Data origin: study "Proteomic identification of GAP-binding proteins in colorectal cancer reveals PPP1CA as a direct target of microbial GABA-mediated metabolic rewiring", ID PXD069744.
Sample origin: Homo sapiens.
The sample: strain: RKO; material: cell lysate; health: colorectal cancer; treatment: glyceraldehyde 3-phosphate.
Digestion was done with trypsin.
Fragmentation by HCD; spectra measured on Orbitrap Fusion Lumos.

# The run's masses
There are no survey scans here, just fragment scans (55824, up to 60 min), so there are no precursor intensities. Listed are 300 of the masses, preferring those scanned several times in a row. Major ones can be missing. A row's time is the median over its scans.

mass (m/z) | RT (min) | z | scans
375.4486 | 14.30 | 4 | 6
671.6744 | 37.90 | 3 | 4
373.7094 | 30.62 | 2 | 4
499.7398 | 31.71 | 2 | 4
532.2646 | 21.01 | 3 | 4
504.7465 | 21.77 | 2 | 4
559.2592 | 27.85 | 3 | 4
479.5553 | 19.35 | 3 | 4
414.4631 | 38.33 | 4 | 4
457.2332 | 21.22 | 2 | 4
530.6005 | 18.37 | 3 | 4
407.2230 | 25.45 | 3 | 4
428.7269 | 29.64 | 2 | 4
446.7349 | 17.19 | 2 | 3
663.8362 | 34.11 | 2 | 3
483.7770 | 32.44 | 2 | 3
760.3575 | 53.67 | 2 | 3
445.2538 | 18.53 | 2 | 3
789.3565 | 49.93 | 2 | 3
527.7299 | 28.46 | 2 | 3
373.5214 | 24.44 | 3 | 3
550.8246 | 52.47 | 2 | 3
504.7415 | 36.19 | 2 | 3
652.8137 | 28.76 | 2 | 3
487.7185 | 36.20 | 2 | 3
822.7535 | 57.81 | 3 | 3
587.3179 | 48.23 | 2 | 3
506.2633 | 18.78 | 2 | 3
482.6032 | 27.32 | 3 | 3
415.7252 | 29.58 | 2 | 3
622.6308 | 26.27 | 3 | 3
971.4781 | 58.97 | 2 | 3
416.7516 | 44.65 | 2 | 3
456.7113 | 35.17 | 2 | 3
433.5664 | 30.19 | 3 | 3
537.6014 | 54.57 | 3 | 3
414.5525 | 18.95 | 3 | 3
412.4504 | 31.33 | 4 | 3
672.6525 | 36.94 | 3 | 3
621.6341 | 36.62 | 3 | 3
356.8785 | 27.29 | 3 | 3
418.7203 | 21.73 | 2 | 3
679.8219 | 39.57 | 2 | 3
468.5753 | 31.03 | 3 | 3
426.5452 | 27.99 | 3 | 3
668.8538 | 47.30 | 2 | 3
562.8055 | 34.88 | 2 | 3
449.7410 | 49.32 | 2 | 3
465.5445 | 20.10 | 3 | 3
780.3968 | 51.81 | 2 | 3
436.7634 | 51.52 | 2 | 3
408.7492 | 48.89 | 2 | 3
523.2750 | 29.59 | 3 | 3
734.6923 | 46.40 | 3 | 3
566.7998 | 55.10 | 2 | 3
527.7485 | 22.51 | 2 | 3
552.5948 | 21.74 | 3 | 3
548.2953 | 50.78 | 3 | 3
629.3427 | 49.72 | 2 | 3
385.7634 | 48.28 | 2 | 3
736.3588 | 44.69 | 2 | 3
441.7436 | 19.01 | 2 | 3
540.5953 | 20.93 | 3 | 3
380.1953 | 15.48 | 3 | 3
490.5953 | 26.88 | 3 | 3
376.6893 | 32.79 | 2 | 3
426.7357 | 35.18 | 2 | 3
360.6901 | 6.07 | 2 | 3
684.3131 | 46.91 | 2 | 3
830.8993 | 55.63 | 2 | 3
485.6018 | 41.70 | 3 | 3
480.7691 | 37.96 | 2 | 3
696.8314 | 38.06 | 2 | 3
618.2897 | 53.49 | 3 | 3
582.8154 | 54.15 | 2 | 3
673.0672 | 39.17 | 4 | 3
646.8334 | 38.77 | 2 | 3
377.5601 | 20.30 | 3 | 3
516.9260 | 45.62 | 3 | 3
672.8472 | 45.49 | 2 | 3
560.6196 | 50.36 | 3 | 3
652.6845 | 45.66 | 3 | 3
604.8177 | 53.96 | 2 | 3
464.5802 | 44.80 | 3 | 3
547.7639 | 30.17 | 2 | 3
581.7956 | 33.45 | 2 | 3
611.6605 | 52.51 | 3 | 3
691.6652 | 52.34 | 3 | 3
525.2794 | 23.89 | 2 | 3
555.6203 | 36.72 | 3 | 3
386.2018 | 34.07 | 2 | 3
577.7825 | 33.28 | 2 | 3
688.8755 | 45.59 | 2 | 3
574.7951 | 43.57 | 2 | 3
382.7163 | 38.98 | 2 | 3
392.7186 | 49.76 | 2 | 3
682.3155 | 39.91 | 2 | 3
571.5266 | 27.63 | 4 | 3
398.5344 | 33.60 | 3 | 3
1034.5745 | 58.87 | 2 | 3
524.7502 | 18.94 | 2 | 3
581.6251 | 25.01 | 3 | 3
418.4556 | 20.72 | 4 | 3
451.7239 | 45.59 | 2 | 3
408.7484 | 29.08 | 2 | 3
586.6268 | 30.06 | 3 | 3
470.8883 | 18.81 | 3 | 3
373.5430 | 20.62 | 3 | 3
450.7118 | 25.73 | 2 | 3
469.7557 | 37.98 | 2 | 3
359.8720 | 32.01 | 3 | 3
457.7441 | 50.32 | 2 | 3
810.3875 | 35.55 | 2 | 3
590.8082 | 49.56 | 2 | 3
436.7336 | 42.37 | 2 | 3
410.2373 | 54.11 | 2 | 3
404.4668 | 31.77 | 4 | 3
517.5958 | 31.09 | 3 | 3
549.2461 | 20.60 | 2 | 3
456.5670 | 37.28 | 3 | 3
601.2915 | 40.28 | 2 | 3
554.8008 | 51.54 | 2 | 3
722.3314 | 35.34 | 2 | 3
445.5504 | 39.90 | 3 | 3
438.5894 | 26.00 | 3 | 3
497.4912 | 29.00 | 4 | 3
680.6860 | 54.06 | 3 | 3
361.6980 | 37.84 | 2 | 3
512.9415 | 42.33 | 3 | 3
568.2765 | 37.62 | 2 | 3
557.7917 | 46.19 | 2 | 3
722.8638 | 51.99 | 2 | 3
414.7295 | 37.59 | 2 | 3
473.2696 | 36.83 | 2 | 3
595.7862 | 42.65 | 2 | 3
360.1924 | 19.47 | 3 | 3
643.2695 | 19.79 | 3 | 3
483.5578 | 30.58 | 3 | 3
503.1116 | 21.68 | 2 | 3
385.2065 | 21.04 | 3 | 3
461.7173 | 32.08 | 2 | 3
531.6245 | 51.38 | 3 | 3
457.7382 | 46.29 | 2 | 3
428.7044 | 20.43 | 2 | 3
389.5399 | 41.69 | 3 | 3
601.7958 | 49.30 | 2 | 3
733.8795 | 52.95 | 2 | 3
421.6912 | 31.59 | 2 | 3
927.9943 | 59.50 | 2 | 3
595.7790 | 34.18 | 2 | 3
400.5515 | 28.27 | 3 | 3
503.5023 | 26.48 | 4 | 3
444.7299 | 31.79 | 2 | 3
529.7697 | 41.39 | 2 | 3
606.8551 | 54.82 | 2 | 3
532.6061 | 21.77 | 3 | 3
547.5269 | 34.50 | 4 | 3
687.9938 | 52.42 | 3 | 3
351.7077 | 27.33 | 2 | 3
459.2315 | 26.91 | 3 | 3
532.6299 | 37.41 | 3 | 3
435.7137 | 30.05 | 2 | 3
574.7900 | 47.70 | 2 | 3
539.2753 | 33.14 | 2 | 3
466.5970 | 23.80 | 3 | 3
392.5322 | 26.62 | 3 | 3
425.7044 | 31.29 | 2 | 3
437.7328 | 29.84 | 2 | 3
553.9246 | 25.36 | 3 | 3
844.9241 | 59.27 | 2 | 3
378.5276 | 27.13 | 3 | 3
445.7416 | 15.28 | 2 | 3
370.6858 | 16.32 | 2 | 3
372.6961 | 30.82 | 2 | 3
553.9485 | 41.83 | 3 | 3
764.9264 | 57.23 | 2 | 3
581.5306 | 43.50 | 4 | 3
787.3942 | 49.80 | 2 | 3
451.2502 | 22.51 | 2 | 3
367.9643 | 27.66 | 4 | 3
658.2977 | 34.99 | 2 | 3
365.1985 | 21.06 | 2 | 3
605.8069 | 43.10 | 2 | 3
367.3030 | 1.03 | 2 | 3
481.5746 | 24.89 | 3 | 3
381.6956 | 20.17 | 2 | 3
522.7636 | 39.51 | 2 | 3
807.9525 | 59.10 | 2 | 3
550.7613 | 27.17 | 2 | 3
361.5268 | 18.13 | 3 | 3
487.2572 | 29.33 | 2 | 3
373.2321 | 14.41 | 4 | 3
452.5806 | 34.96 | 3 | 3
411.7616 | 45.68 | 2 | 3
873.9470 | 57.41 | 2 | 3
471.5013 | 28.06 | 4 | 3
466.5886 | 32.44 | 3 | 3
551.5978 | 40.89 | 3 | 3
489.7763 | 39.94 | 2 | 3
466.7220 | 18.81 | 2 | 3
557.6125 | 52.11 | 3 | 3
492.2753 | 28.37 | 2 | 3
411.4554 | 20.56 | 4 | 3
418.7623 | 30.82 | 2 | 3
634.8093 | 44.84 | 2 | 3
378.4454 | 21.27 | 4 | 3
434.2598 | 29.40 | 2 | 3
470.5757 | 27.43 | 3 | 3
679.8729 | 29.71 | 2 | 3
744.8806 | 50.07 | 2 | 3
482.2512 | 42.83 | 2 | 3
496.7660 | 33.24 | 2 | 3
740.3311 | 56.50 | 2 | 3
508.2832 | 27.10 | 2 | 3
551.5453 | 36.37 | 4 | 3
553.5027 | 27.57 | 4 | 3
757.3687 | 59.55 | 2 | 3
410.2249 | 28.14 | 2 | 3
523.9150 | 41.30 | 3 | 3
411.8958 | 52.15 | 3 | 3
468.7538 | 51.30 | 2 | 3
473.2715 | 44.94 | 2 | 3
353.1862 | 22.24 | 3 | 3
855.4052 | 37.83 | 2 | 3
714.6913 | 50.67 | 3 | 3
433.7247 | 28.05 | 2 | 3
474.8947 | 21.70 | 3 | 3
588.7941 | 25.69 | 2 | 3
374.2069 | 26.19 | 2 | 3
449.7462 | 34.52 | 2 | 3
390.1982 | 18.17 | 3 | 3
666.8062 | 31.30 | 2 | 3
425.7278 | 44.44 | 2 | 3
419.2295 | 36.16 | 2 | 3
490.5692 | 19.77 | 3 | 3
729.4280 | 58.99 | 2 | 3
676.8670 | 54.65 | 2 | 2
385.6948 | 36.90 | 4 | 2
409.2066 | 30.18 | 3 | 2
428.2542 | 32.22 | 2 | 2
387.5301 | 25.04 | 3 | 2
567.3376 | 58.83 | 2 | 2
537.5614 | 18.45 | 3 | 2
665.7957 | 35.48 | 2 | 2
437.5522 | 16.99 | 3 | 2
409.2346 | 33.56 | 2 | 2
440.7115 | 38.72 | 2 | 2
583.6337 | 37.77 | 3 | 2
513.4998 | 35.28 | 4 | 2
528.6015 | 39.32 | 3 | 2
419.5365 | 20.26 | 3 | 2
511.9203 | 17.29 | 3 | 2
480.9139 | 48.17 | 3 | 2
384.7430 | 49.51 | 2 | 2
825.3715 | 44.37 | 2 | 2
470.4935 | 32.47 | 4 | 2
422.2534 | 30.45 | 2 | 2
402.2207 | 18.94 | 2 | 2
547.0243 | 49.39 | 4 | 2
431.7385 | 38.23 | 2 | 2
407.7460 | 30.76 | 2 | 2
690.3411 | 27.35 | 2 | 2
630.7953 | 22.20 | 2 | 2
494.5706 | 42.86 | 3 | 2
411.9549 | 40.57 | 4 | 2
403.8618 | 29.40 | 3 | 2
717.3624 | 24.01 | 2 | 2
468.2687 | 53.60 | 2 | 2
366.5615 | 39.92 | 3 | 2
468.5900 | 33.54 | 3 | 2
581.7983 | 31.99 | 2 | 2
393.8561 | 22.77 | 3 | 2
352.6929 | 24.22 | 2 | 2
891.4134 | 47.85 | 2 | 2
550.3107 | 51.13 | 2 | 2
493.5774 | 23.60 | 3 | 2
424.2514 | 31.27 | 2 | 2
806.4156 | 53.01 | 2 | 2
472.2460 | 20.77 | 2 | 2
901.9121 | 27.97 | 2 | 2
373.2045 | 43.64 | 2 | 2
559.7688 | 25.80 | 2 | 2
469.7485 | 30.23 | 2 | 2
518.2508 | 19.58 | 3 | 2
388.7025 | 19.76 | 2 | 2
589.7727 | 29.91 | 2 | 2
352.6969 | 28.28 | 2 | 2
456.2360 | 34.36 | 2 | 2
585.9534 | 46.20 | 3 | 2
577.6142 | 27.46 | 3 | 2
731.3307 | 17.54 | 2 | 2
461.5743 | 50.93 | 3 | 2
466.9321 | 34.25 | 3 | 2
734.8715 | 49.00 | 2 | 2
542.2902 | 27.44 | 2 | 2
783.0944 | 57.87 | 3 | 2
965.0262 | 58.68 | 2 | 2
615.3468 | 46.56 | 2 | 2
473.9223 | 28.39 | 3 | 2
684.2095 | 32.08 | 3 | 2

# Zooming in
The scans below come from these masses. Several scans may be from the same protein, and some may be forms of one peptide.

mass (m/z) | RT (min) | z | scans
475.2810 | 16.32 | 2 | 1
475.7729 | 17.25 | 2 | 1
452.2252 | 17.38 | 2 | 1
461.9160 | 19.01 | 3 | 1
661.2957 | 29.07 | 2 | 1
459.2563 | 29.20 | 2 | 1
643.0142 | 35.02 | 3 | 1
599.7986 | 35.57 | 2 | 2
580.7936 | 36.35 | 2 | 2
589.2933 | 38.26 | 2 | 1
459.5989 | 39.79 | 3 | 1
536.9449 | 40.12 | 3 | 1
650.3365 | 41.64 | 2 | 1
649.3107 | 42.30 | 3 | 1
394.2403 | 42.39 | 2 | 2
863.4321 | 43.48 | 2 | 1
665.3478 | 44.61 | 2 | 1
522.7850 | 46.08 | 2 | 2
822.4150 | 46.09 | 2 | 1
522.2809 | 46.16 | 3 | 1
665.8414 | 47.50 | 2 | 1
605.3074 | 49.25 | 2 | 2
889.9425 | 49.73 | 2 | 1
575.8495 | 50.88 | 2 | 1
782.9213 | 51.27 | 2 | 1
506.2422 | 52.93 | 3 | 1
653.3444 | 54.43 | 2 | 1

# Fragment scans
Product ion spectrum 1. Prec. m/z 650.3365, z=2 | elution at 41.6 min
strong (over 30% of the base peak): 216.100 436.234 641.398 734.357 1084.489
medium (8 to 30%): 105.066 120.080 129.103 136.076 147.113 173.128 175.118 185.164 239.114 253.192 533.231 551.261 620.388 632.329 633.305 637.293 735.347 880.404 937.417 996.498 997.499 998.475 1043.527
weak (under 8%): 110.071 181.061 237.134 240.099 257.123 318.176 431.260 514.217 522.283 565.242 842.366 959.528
Assigned peaks: 129.103 y1-18; 147.113 y1; 239.114 b2-18; 240.099 b2-17; 257.123 b2; 318.176 y3; 431.260 y4; 1043.527 y10
Peptide: QQPDTEAVLNGK [80%]

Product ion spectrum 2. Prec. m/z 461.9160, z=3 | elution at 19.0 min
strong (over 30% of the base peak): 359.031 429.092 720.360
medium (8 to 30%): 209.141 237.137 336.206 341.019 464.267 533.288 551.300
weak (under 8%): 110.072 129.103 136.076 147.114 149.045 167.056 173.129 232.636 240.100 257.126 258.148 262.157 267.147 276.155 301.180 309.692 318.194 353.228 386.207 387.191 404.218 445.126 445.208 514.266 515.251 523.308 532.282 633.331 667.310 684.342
Assigned peaks: 110.072 immonium H; 129.103 y1-18; 147.114 y1; 209.141 a2; 232.636 b4^2; 237.137 b2; 257.126 internal QQ; 258.148 y2-18; 267.147 b5-18^2; 276.155 y2; 318.194 b3-18; 336.206 b3; 386.207 y3-18; 387.191 y3-17; 404.218 y3; 445.208 internal STQQ; 464.267 b4; 514.266 y4-18; 515.251 y4-17; 523.308 a5; 532.282 y4; 533.288 b5-18; 551.300 b5; 633.331 y5; 720.360 y6
Peptide: HVVQSISTQQEK [99%]

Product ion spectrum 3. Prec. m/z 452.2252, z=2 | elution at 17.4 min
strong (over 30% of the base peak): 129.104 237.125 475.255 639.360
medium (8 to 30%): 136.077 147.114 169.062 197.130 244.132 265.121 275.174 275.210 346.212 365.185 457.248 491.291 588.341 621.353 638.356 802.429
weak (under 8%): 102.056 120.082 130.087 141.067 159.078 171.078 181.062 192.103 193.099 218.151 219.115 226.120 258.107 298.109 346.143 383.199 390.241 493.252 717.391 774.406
Assigned peaks: 102.056 a1; 129.104 y1-18; 130.087 y1-17; 147.114 y1; 159.078 a2; 169.062 b2-18; 218.151 y2; 275.174 y3; 298.109 b3-18; 346.212 y4; 475.255 y5; 588.341 y6; 717.391 y7; 774.406 y8
Peptide: EGEIQ[Deamidated]AGAK [90%]

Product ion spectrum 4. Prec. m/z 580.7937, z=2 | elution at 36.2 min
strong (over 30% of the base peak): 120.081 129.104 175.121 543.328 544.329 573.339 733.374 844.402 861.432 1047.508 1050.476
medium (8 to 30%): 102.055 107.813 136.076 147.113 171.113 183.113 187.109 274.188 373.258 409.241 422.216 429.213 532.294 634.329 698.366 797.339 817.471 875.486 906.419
Assigned peaks: 102.055 immonium E; 171.113 b2; 175.121 y1; 274.188 y2; 373.258 y3; 422.216 y7-18^2; 573.339 y5; 733.374 y6; 844.402 y7-17; 861.432 y7; 1047.508 y9
Peptide: LGEQC[Carbamidomethyl]EAVVR [99%]

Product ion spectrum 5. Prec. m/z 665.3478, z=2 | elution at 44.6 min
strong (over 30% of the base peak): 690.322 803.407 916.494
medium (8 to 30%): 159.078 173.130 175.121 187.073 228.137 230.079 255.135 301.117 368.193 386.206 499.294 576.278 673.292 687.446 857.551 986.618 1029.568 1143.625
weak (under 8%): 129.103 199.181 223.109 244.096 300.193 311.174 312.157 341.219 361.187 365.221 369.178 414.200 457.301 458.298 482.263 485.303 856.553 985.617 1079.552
Assigned peaks: 159.078 a2; 175.121 y1; 187.073 b2; 228.137 internal IN; 244.096 b3; 301.117 b4; 341.219 internal LIN; 361.187 y3; 386.206 a5; 414.200 b5; 576.278 y5; 673.292 y6-17; 690.322 y6; 803.407 y7; 916.494 y8; 1143.625 y11
Peptide: GEGGILINSQGER [99%]

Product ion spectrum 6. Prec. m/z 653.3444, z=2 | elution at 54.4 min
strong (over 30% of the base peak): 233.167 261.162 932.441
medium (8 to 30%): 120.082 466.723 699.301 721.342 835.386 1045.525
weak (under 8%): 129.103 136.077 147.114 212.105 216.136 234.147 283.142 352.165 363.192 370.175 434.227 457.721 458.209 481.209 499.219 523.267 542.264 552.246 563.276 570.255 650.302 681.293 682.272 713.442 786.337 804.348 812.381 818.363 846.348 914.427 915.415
Assigned peaks: 120.082 immonium F; 129.103 y1-18; 147.114 y1; 212.105 internal PN; 216.136 y2-18; 233.167 a2; 234.147 y2; 261.162 b2; 283.142 internal PNA; 363.192 y3; 370.175 internal PNAS; 434.227 y4; 457.721 y9-18^2; 458.209 y9-17^2; 466.723 y9^2; 499.219 internal PNASQ[Deamidated]; 523.267 y10^2; 563.276 y5; 570.255 internal PNASQ[Deamidated]A; 650.302 y6; 721.342 y7; 818.363 y8-17; 835.386 y8; 914.427 y9-18; 915.415 y9-17; 932.441 y9; 1045.525 y10
Peptide: FLIPNASQ[Deamidated]AESK [99%]

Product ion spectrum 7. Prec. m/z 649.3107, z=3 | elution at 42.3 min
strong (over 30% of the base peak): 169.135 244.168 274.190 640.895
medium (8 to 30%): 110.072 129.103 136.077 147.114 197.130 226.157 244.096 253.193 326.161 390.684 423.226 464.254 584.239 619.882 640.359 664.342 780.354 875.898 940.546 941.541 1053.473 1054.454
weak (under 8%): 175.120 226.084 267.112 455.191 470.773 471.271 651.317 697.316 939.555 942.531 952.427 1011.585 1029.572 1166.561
Assigned peaks: 110.072 immonium H; 129.103 y1-18; 136.077 immonium Y; 147.114 y1; 169.135 a2; 197.130 b2; 226.157 y2-18; 244.168 y2; 326.161 b6^2; 390.684 b7^2; 455.191 internal TSEH; 464.254 y4; 651.317 b6; 664.342 y6; 780.354 b7; 952.427 y8; 1053.473 y9; 1166.561 y10
Peptide: PVTSEHELTC[Carbamidomethyl]QAEGYPK [99%]

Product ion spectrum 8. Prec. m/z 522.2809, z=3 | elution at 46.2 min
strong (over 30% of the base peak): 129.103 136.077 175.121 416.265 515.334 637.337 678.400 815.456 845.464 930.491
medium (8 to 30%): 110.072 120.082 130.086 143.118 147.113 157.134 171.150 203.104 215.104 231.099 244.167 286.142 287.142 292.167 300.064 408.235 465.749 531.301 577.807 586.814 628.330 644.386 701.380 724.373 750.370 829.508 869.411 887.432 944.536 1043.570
Assigned peaks: 110.072 immonium H; 136.077 immonium Y; 175.121 y1; 203.104 internal TQ[Deamidated]-28; 231.099 internal TQ[Deamidated]; 292.167 b2; 408.235 y7^2; 416.265 y4; 465.749 y8^2; 515.334 y5; 577.807 y10-18^2; 586.814 y10^2; 628.330 y11-18^2; 637.337 y11^2; 678.400 y6; 701.380 y12^2; 750.370 b6; 815.456 y7; 869.411 b7-18; 887.432 b7; 930.491 y8; 1043.570 y9
Peptide: YKTQ[Deamidated]IDHYVGIAR [98%]

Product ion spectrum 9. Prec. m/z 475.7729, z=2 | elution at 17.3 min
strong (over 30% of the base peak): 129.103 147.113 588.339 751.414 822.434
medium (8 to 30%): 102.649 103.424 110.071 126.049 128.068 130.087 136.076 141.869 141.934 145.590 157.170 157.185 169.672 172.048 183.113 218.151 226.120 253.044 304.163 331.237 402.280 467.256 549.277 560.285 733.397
Assigned peaks: 129.103 y1-18; 130.087 y1-17; 136.076 immonium Y; 147.113 y1; 183.113 b2-17; 218.151 y2; 331.237 y3; 402.280 y4; 467.256 parent-17^2; 549.277 b5; 588.339 y6; 733.397 b7; 751.414 y7; 822.434 y8
Peptide: KAYGQ[Deamidated]ALAK [95%]

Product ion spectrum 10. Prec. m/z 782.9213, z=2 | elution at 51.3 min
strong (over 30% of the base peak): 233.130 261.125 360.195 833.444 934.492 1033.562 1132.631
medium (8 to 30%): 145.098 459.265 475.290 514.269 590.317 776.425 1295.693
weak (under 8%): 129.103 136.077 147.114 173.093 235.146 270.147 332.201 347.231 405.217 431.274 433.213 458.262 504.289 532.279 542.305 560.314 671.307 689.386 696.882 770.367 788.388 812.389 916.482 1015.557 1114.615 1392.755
Assigned peaks: 129.103 y1-18; 136.077 immonium Y; 145.098 a2; 147.114 y1; 173.093 b2; 233.130 internal PY-28; 261.125 internal PY; 270.147 b3; 347.231 y3; 360.195 internal PYV; 405.217 a4; 433.213 b4; 458.262 y4-17; 459.265 internal PYVV; 475.290 y4; 504.289 a5; 514.269 b5-18; 532.279 b5; 560.314 internal PYVVT; 590.317 y5; 689.386 y6; 696.882 y13^2; 776.425 y7; 833.444 y8; 916.482 y9-18; 934.492 y9; 1015.557 y10-18; 1033.562 y10; 1114.615 y11-18; 1132.631 y11; 1295.693 y12; 1392.755 y13
Peptide: TAPYVVTGSVDQTVK [99%]

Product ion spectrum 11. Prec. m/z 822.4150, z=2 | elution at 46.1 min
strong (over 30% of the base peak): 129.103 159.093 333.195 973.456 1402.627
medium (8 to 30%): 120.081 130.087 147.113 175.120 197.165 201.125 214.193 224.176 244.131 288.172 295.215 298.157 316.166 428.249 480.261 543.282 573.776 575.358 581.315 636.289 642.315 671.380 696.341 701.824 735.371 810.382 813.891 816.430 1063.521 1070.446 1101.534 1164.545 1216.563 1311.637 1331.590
Assigned peaks: 120.081 immonium F; 129.103 y1-18; 130.087 y1-17; 147.113 y1; 159.093 immonium W; 214.193 a2; 224.176 b2-18; 244.131 internal DK; 295.215 b3-18; 316.166 y2-17; 333.195 y2; 428.249 b4; 480.261 y3; 543.282 b5; 573.776 b10-18^2; 581.315 y4; 671.380 b6; 696.341 y5; 701.824 y11^2; 810.382 y6; 813.891 parent-17^2; 816.430 b7-18; 973.456 y7; 1063.521 b9; 1101.534 y8; 1164.545 b10; 1216.563 y9; 1311.637 b11; 1331.590 y10; 1402.627 y11
Peptide: KIADDKYNDTFWK [99%]

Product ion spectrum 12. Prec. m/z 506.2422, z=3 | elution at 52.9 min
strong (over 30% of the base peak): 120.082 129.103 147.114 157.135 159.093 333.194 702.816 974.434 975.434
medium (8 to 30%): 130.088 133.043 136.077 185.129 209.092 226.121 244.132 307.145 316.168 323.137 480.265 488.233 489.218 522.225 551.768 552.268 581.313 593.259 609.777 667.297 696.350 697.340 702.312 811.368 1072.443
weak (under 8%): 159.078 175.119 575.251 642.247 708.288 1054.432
Compared with scan 11, the neutral mass is about 127.11 Da lighter. The peaks in common include that scan's y1, y2, y3 and y4. Shifted by that mass: scan 11's y8 to 974.434 (y7 here).
Assigned peaks: 120.082 immonium F; 129.103 y1-18; 130.088 y1-17; 136.077 immonium Y; 147.114 y1; 157.135 a2; 159.093 immonium W; 185.129 b2; 244.132 internal DK; 316.168 y2-17; 333.194 y2; 480.265 y3; 522.225 internal DDKY; 551.768 y8^2; 581.313 y4; 702.312 y11^2; 811.368 y6; 974.434 y7
Peptide: IADDKYN[Deamidated]DTFWK [99%]

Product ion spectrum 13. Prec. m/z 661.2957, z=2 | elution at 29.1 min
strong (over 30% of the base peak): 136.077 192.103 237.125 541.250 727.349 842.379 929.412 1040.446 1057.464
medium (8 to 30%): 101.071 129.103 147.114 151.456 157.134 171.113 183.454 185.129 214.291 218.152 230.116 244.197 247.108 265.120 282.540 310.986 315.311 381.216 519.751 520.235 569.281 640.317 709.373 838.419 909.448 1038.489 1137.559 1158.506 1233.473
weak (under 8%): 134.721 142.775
Assigned peaks: 101.071 immonium Q; 129.103 y1-18; 136.077 immonium Y; 147.114 y1; 218.152 y2; 230.116 internal TQ; 237.125 a2; 247.108 b2-18; 265.120 b2; 381.216 y3; 520.235 y9-18^2; 541.250 y4; 640.317 y5; 727.349 y6; 842.379 y7; 929.412 y8; 1040.446 y9-17; 1057.464 y9
Peptide: YTQSN[Deamidated]SVC[Carbamidomethyl]YAK [99%]

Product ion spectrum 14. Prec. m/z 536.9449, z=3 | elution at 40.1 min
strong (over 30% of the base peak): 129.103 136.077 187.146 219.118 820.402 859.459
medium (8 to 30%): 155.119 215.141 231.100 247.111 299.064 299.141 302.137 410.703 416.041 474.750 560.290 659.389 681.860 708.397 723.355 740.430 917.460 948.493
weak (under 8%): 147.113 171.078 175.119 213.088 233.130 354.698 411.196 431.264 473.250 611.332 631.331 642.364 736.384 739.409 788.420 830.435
Assigned peaks: 136.077 immonium Y; 175.119 y1; 213.088 internal TE-18; 219.118 a2; 231.100 internal TE; 247.111 b2; 302.137 internal TEA; 410.703 y8^2; 473.250 y5; 474.750 y9^2; 631.331 y12^2; 681.860 y13^2; 723.355 y7; 820.402 y8; 948.493 y9
Peptide: M[Oxidation]VTEALKPYSSGGPR [99%]

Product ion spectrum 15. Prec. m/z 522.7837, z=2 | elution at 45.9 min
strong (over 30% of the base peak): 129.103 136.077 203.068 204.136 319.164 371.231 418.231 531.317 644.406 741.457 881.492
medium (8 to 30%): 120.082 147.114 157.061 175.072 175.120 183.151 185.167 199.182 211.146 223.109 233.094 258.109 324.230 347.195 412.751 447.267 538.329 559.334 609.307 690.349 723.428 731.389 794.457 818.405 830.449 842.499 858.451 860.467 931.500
Assigned peaks: 129.103 y1-18; 147.114 y1; 175.072 a2; 183.151 internal PI-28; 203.068 b2; 204.136 y2; 211.146 internal PI; 319.164 y3; 324.230 internal PIL; 371.231 y7^2; 412.751 y8-18^2; 418.231 y4; 531.317 y5; 538.329 internal PILVD; 644.406 y6; 741.457 y7; 842.499 y8
Peptide: SN[Deamidated]TPILVDGK [98%]

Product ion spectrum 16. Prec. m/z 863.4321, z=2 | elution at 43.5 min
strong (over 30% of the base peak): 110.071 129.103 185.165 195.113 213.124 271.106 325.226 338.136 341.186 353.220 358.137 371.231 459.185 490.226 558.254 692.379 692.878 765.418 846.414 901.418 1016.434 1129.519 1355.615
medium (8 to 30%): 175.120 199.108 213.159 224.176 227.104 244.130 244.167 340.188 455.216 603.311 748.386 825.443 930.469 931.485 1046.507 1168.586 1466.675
Assigned peaks: 110.071 immonium H; 199.108 internal EP-28; 224.176 b2-18; 227.104 internal EP; 271.106 y2; 340.188 internal IEP; 353.220 b3-18; 358.137 y3; 371.231 b3; 455.216 internal PELD; 459.185 y4; 558.254 y5; 825.443 b7; 1016.434 y10; 1129.519 y11; 1168.586 b11; 1355.615 y13
Peptide: KIEPELDGSAQVTSHD [90%]

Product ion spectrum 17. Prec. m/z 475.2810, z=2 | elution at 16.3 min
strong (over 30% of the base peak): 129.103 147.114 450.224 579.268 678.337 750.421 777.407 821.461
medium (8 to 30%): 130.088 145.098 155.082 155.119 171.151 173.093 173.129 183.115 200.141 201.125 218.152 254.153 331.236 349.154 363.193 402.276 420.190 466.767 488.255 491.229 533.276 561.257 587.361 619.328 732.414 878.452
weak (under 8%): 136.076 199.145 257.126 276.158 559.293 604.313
Compared with scan 9, this peptide measures about 0.98 Da lighter. Shared peaks include that scan's y1, y2, y3 and y4. Shifted by that mass: that scan's b7 to 732.414, y6 to 587.361, y7 to 750.421, y8 to 821.461.
Assigned peaks: 129.103 y1-18; 130.088 y1-17; 136.076 immonium Y; 147.114 y1; 183.115 b2-17; 200.141 b2; 201.125 y2-17; 218.152 y2; 257.126 internal GQA; 331.236 y3; 349.154 internal YGQ; 402.276 y4; 420.190 internal AYGQ; 466.767 parent-17^2; 587.361 y6; 619.328 b6; 732.414 b7; 750.421 y7; 821.461 y8
Peptide: KAYGQALAK [99%]

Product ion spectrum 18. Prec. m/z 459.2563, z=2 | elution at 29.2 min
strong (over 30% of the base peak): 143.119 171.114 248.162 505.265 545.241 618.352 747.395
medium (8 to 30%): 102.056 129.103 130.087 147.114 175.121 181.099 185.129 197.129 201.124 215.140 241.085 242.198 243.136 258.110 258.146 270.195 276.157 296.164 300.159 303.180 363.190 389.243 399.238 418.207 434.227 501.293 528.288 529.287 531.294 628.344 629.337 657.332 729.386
Assigned peaks: 102.056 immonium E; 129.103 y1-18; 130.087 y1-17; 143.119 a2; 147.114 y1; 171.114 b2; 185.129 internal LA; 215.140 internal EL-28; 243.136 internal EL; 248.162 y2; 258.110 internal AAN[Deamidated]; 300.159 b3; 363.190 y3; 434.227 y4; 505.265 y5; 618.352 y6; 729.386 y7-18; 747.395 y7
Peptide: AVELAAN[Deamidated]TK [99%]

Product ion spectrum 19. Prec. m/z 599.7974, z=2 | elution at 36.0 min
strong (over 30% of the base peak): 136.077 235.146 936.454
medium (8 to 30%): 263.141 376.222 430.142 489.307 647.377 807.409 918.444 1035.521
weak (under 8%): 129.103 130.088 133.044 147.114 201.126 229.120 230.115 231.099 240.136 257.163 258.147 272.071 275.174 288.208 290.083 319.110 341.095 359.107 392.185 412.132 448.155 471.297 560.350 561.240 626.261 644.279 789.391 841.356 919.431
Assigned peaks: 129.103 y1-18; 130.088 y1-17; 133.044 immonium C(cam); 136.077 immonium Y; 147.114 y1; 201.126 internal VE-28; 229.120 internal VE; 230.115 internal TQ; 235.146 a2; 257.163 y2-18; 258.147 y2-17; 263.141 b2; 272.071 internal EC[Carbamidomethyl]-18; 275.174 y2; 290.083 internal EC[Carbamidomethyl]; 319.110 internal C[Carbamidomethyl]SA; 376.222 y3; 392.185 b3; 448.155 internal EC[Carbamidomethyl]SA; 471.297 y4-18; 489.307 y4; 560.350 y5; 647.377 y6; 807.409 y7; 918.444 y8-18; 919.431 y8-17; 936.454 y8; 1035.521 y9
Peptide: YVEC[Carbamidomethyl]SALTQK [99%]

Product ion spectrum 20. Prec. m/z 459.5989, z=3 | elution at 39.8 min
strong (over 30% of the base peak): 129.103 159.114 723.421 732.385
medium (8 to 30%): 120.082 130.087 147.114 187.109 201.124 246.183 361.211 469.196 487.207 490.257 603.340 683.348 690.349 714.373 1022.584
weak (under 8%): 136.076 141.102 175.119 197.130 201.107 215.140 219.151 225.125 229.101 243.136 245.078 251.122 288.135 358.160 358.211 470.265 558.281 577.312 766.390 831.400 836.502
Assigned peaks: 129.103 y1-18; 130.087 y1-17; 147.114 y1; 187.109 y3^2; 470.265 y4; 723.421 y6; 836.502 y7; 1022.584 y8
Peptide: PKEWIPRPPEK [99%]

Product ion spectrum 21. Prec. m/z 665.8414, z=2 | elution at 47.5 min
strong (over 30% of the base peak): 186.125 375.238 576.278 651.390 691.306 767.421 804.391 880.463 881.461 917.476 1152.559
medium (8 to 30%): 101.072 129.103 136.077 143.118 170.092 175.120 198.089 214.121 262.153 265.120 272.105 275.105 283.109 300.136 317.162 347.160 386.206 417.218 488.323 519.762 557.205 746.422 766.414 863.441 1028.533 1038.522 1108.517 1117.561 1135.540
Compared with scan 5, the neutral mass is about 0.99 Da heavier. The peaks in common include that scan's y1 and y5. Shifted by that mass: scan 5's y6 to 691.306, y7 to 804.391, y8 to 917.476.
Assigned peaks: 101.072 immonium Q; 175.120 y1; 283.109 b4-18; 576.278 y5; 691.306 y6; 804.391 y7; 917.476 y8
Peptide: GEGGILIN[Deamidated]SQGER [90%]

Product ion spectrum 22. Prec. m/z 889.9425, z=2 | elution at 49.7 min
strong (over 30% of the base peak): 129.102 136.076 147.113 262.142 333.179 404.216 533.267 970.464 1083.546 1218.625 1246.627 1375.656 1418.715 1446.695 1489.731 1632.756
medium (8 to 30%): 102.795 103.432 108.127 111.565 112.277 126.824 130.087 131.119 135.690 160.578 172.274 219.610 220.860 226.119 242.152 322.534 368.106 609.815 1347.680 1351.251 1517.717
Assigned peaks: 129.102 y1-18; 130.087 y1-17; 136.076 immonium Y; 147.113 y1; 242.152 b2; 262.142 y2; 333.179 y3; 404.216 y4; 533.267 b9-18^2; 970.464 b8; 1083.546 b9; 1218.625 a10; 1246.627 b10; 1375.656 b11; 1446.695 b12; 1489.731 a13; 1517.717 b13; 1632.756 b14
Peptide: LQDNVREDLYEAADK [99%]

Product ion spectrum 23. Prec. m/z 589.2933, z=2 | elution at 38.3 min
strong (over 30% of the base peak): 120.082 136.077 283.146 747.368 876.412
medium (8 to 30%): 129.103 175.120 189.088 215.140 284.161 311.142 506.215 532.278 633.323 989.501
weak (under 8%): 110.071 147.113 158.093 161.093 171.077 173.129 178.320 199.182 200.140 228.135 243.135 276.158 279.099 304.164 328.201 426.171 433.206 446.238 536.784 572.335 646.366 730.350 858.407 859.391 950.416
Assigned peaks: 158.093 y1-17; 161.093 a2; 171.077 b2-18; 175.120 y1; 189.088 b2; 284.161 b3-18; 304.164 y2; 433.206 y3; 532.278 y4; 633.323 y5; 747.368 y6; 858.407 y7-18; 859.391 y7-17; 876.412 y7; 989.501 y8
Peptide: TSLENTVEER [99%]

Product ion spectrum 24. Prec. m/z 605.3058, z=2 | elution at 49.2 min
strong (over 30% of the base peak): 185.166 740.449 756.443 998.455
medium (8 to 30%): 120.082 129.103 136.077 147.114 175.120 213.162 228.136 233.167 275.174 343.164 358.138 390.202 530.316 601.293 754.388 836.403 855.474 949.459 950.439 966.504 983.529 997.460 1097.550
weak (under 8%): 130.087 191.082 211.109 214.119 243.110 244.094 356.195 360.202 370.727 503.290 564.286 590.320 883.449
Assigned peaks: 129.103 y1-18; 130.087 y1-17; 136.077 immonium Y; 147.114 y1; 185.166 a2; 213.162 b2; 244.094 internal N[Deamidated]AG; 275.174 y3; 390.202 y4; 503.290 y5; 590.320 y6; 997.460 y9
Peptide: LVDEYSLN[Deamidated]AGK [99%]

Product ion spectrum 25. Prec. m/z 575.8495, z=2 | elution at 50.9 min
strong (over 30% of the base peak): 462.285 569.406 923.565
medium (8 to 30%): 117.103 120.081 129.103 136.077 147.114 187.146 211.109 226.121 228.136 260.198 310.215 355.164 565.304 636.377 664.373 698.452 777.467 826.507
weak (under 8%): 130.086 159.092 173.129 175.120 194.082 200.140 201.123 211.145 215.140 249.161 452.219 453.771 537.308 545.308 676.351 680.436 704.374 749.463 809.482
Assigned peaks: 129.103 y1-18; 130.086 y1-17; 147.114 y1; 200.140 a2; 211.109 b2-17; 211.145 internal PL; 226.121 internal QP; 228.136 b2; 260.198 y2; 310.215 internal PLV; 355.164 internal PQE; 452.219 internal PQEP; 453.771 y8-17^2; 462.285 y8^2; 565.304 internal PQEPL; 569.406 y5; 664.373 internal PQEPLV; 680.436 y6-18; 698.452 y6; 809.482 y7-17; 826.507 y7; 923.565 y8
Peptide: VQPQEPLVLK [99%]

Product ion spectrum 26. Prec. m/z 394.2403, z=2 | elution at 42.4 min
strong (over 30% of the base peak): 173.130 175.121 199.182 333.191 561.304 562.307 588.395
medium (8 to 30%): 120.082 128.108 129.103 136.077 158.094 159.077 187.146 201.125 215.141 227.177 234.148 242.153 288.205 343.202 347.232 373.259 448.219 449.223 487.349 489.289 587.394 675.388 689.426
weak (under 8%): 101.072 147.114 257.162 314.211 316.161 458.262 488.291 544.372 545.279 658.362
Assigned peaks: 158.094 y1-17; 175.121 y1; 199.182 a2; 227.177 b2; 316.161 y3-17; 333.191 y3; 448.219 y4; 561.304 y5
Peptide: LILDSAR [70%]

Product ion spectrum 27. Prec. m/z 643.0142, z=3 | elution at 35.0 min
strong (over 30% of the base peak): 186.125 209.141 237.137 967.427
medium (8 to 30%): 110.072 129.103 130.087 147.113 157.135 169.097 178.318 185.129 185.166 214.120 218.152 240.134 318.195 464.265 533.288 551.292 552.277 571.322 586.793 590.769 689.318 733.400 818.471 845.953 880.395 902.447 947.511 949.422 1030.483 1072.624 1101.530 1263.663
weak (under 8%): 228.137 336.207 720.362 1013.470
Relative to scan 2, this peptide measures about 543.29 Da heavier. The peaks in common include that scan's b2, b3, b4, b5 and y1. Shifted by that mass: scan 2's y3 to 947.511 (y8 here), y6 to 1263.663 (y11 here).
Assigned peaks: 110.072 immonium H; 129.103 y1-18; 130.087 y1-17; 147.113 y1; 209.141 a2; 218.152 y2; 237.137 b2; 318.195 b3-18; 336.207 b3; 464.265 b4; 533.288 b5-18; 551.292 b5; 733.400 b7-18; 818.471 y7; 845.953 y15^2; 947.511 y8; 1263.663 y11
Peptide: HVVQSISTQQ[Deamidated]EKETIAK [95%]

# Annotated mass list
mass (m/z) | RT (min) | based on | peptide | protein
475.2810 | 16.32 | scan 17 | KAYGQALAK | TKT
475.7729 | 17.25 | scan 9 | KAYGQ[Deamidated]ALAK | TKT
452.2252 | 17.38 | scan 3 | EGEIQ[Deamidated]AGAK | DYNC1I2
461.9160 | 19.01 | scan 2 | HVVQSISTQQEK | ATP5PB
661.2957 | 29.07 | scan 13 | YTQSN[Deamidated]SVC[Carbamidomethyl]YAK | ATIC
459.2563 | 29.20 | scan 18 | AVELAAN[Deamidated]TK | TKT
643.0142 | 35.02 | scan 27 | HVVQSISTQQ[Deamidated]EKETIAK | ATP5PB
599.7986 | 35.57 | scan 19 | YVEC[Carbamidomethyl]SALTQK | CDC42 (or a close relative)
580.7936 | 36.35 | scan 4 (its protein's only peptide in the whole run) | LGEQC[Carbamidomethyl]EAVVR | INTS7 (rests on one peptide)
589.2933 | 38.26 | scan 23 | TSLENTVEER | CKAP4
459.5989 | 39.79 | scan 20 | PKEWIPRPPEK | PAFAH1B1
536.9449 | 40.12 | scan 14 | M[Oxidation]VTEALKPYSSGGPR | GPI
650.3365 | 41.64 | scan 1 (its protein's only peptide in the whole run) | QQPDTEAVLNGK (uncertain) | CLNS1A, if the peptide is right (rests on one peptide)
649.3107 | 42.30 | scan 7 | PVTSEHELTC[Carbamidomethyl]QAEGYPK | CD274
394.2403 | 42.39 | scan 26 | LILDSAR (uncertain) | TKT, if the peptide is right
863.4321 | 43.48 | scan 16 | KIEPELDGSAQVTSHD | GPI
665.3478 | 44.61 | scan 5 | GEGGILINSQGER | SDHA
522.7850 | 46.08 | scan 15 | SN[Deamidated]TPILVDGK | GPI
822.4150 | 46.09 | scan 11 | KIADDKYNDTFWK | HSP90B1
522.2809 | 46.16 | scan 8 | YKTQ[Deamidated]IDHYVGIAR | RTN3
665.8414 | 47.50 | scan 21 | GEGGILIN[Deamidated]SQGER | SDHA
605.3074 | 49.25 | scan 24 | LVDEYSLN[Deamidated]AGK | HK1
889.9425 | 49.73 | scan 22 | LQDNVREDLYEAADK | PTGES2
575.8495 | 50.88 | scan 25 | VQPQEPLVLK | SPINT1
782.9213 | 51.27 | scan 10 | TAPYVVTGSVDQTVK | PAFAH1B1
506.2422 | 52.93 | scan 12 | IADDKYN[Deamidated]DTFWK | HSP90B1
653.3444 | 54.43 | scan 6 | FLIPNASQ[Deamidated]AESK | YWHAZ

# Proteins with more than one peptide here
- Scans 2 and 27: 2 peptides of ATP synthase peripheral stalk subunit b, mitochondrial (ATP5PB, P24539). These scans cover residues 222-238 of its 256 residues.
- Scans 9, 17 and 18: 2 peptides of Transketolase (TKT, P29401). These scans cover residues 319-327 and 457-465 of its 623 residues. Scan 26 may belong here too.
- Scans 10 and 20: 2 peptides of Platelet-activating factor acetylhydrolase IB subunit beta (PAFAH1B1, P43034). These scans cover residues 91-101 and 391-405 of its 410 residues.
- Scans 11 and 12: 2 peptides of Endoplasmin (HSP90B1, P14625). These scans cover residues 474-486 of its 803 residues.
- Scans 14, 15 and 16: 3 peptides of Glucose-6-phosphate isomerase (GPI, P06744). These scans cover residues 107-116, 166-180 and 524-539 of its 558 residues.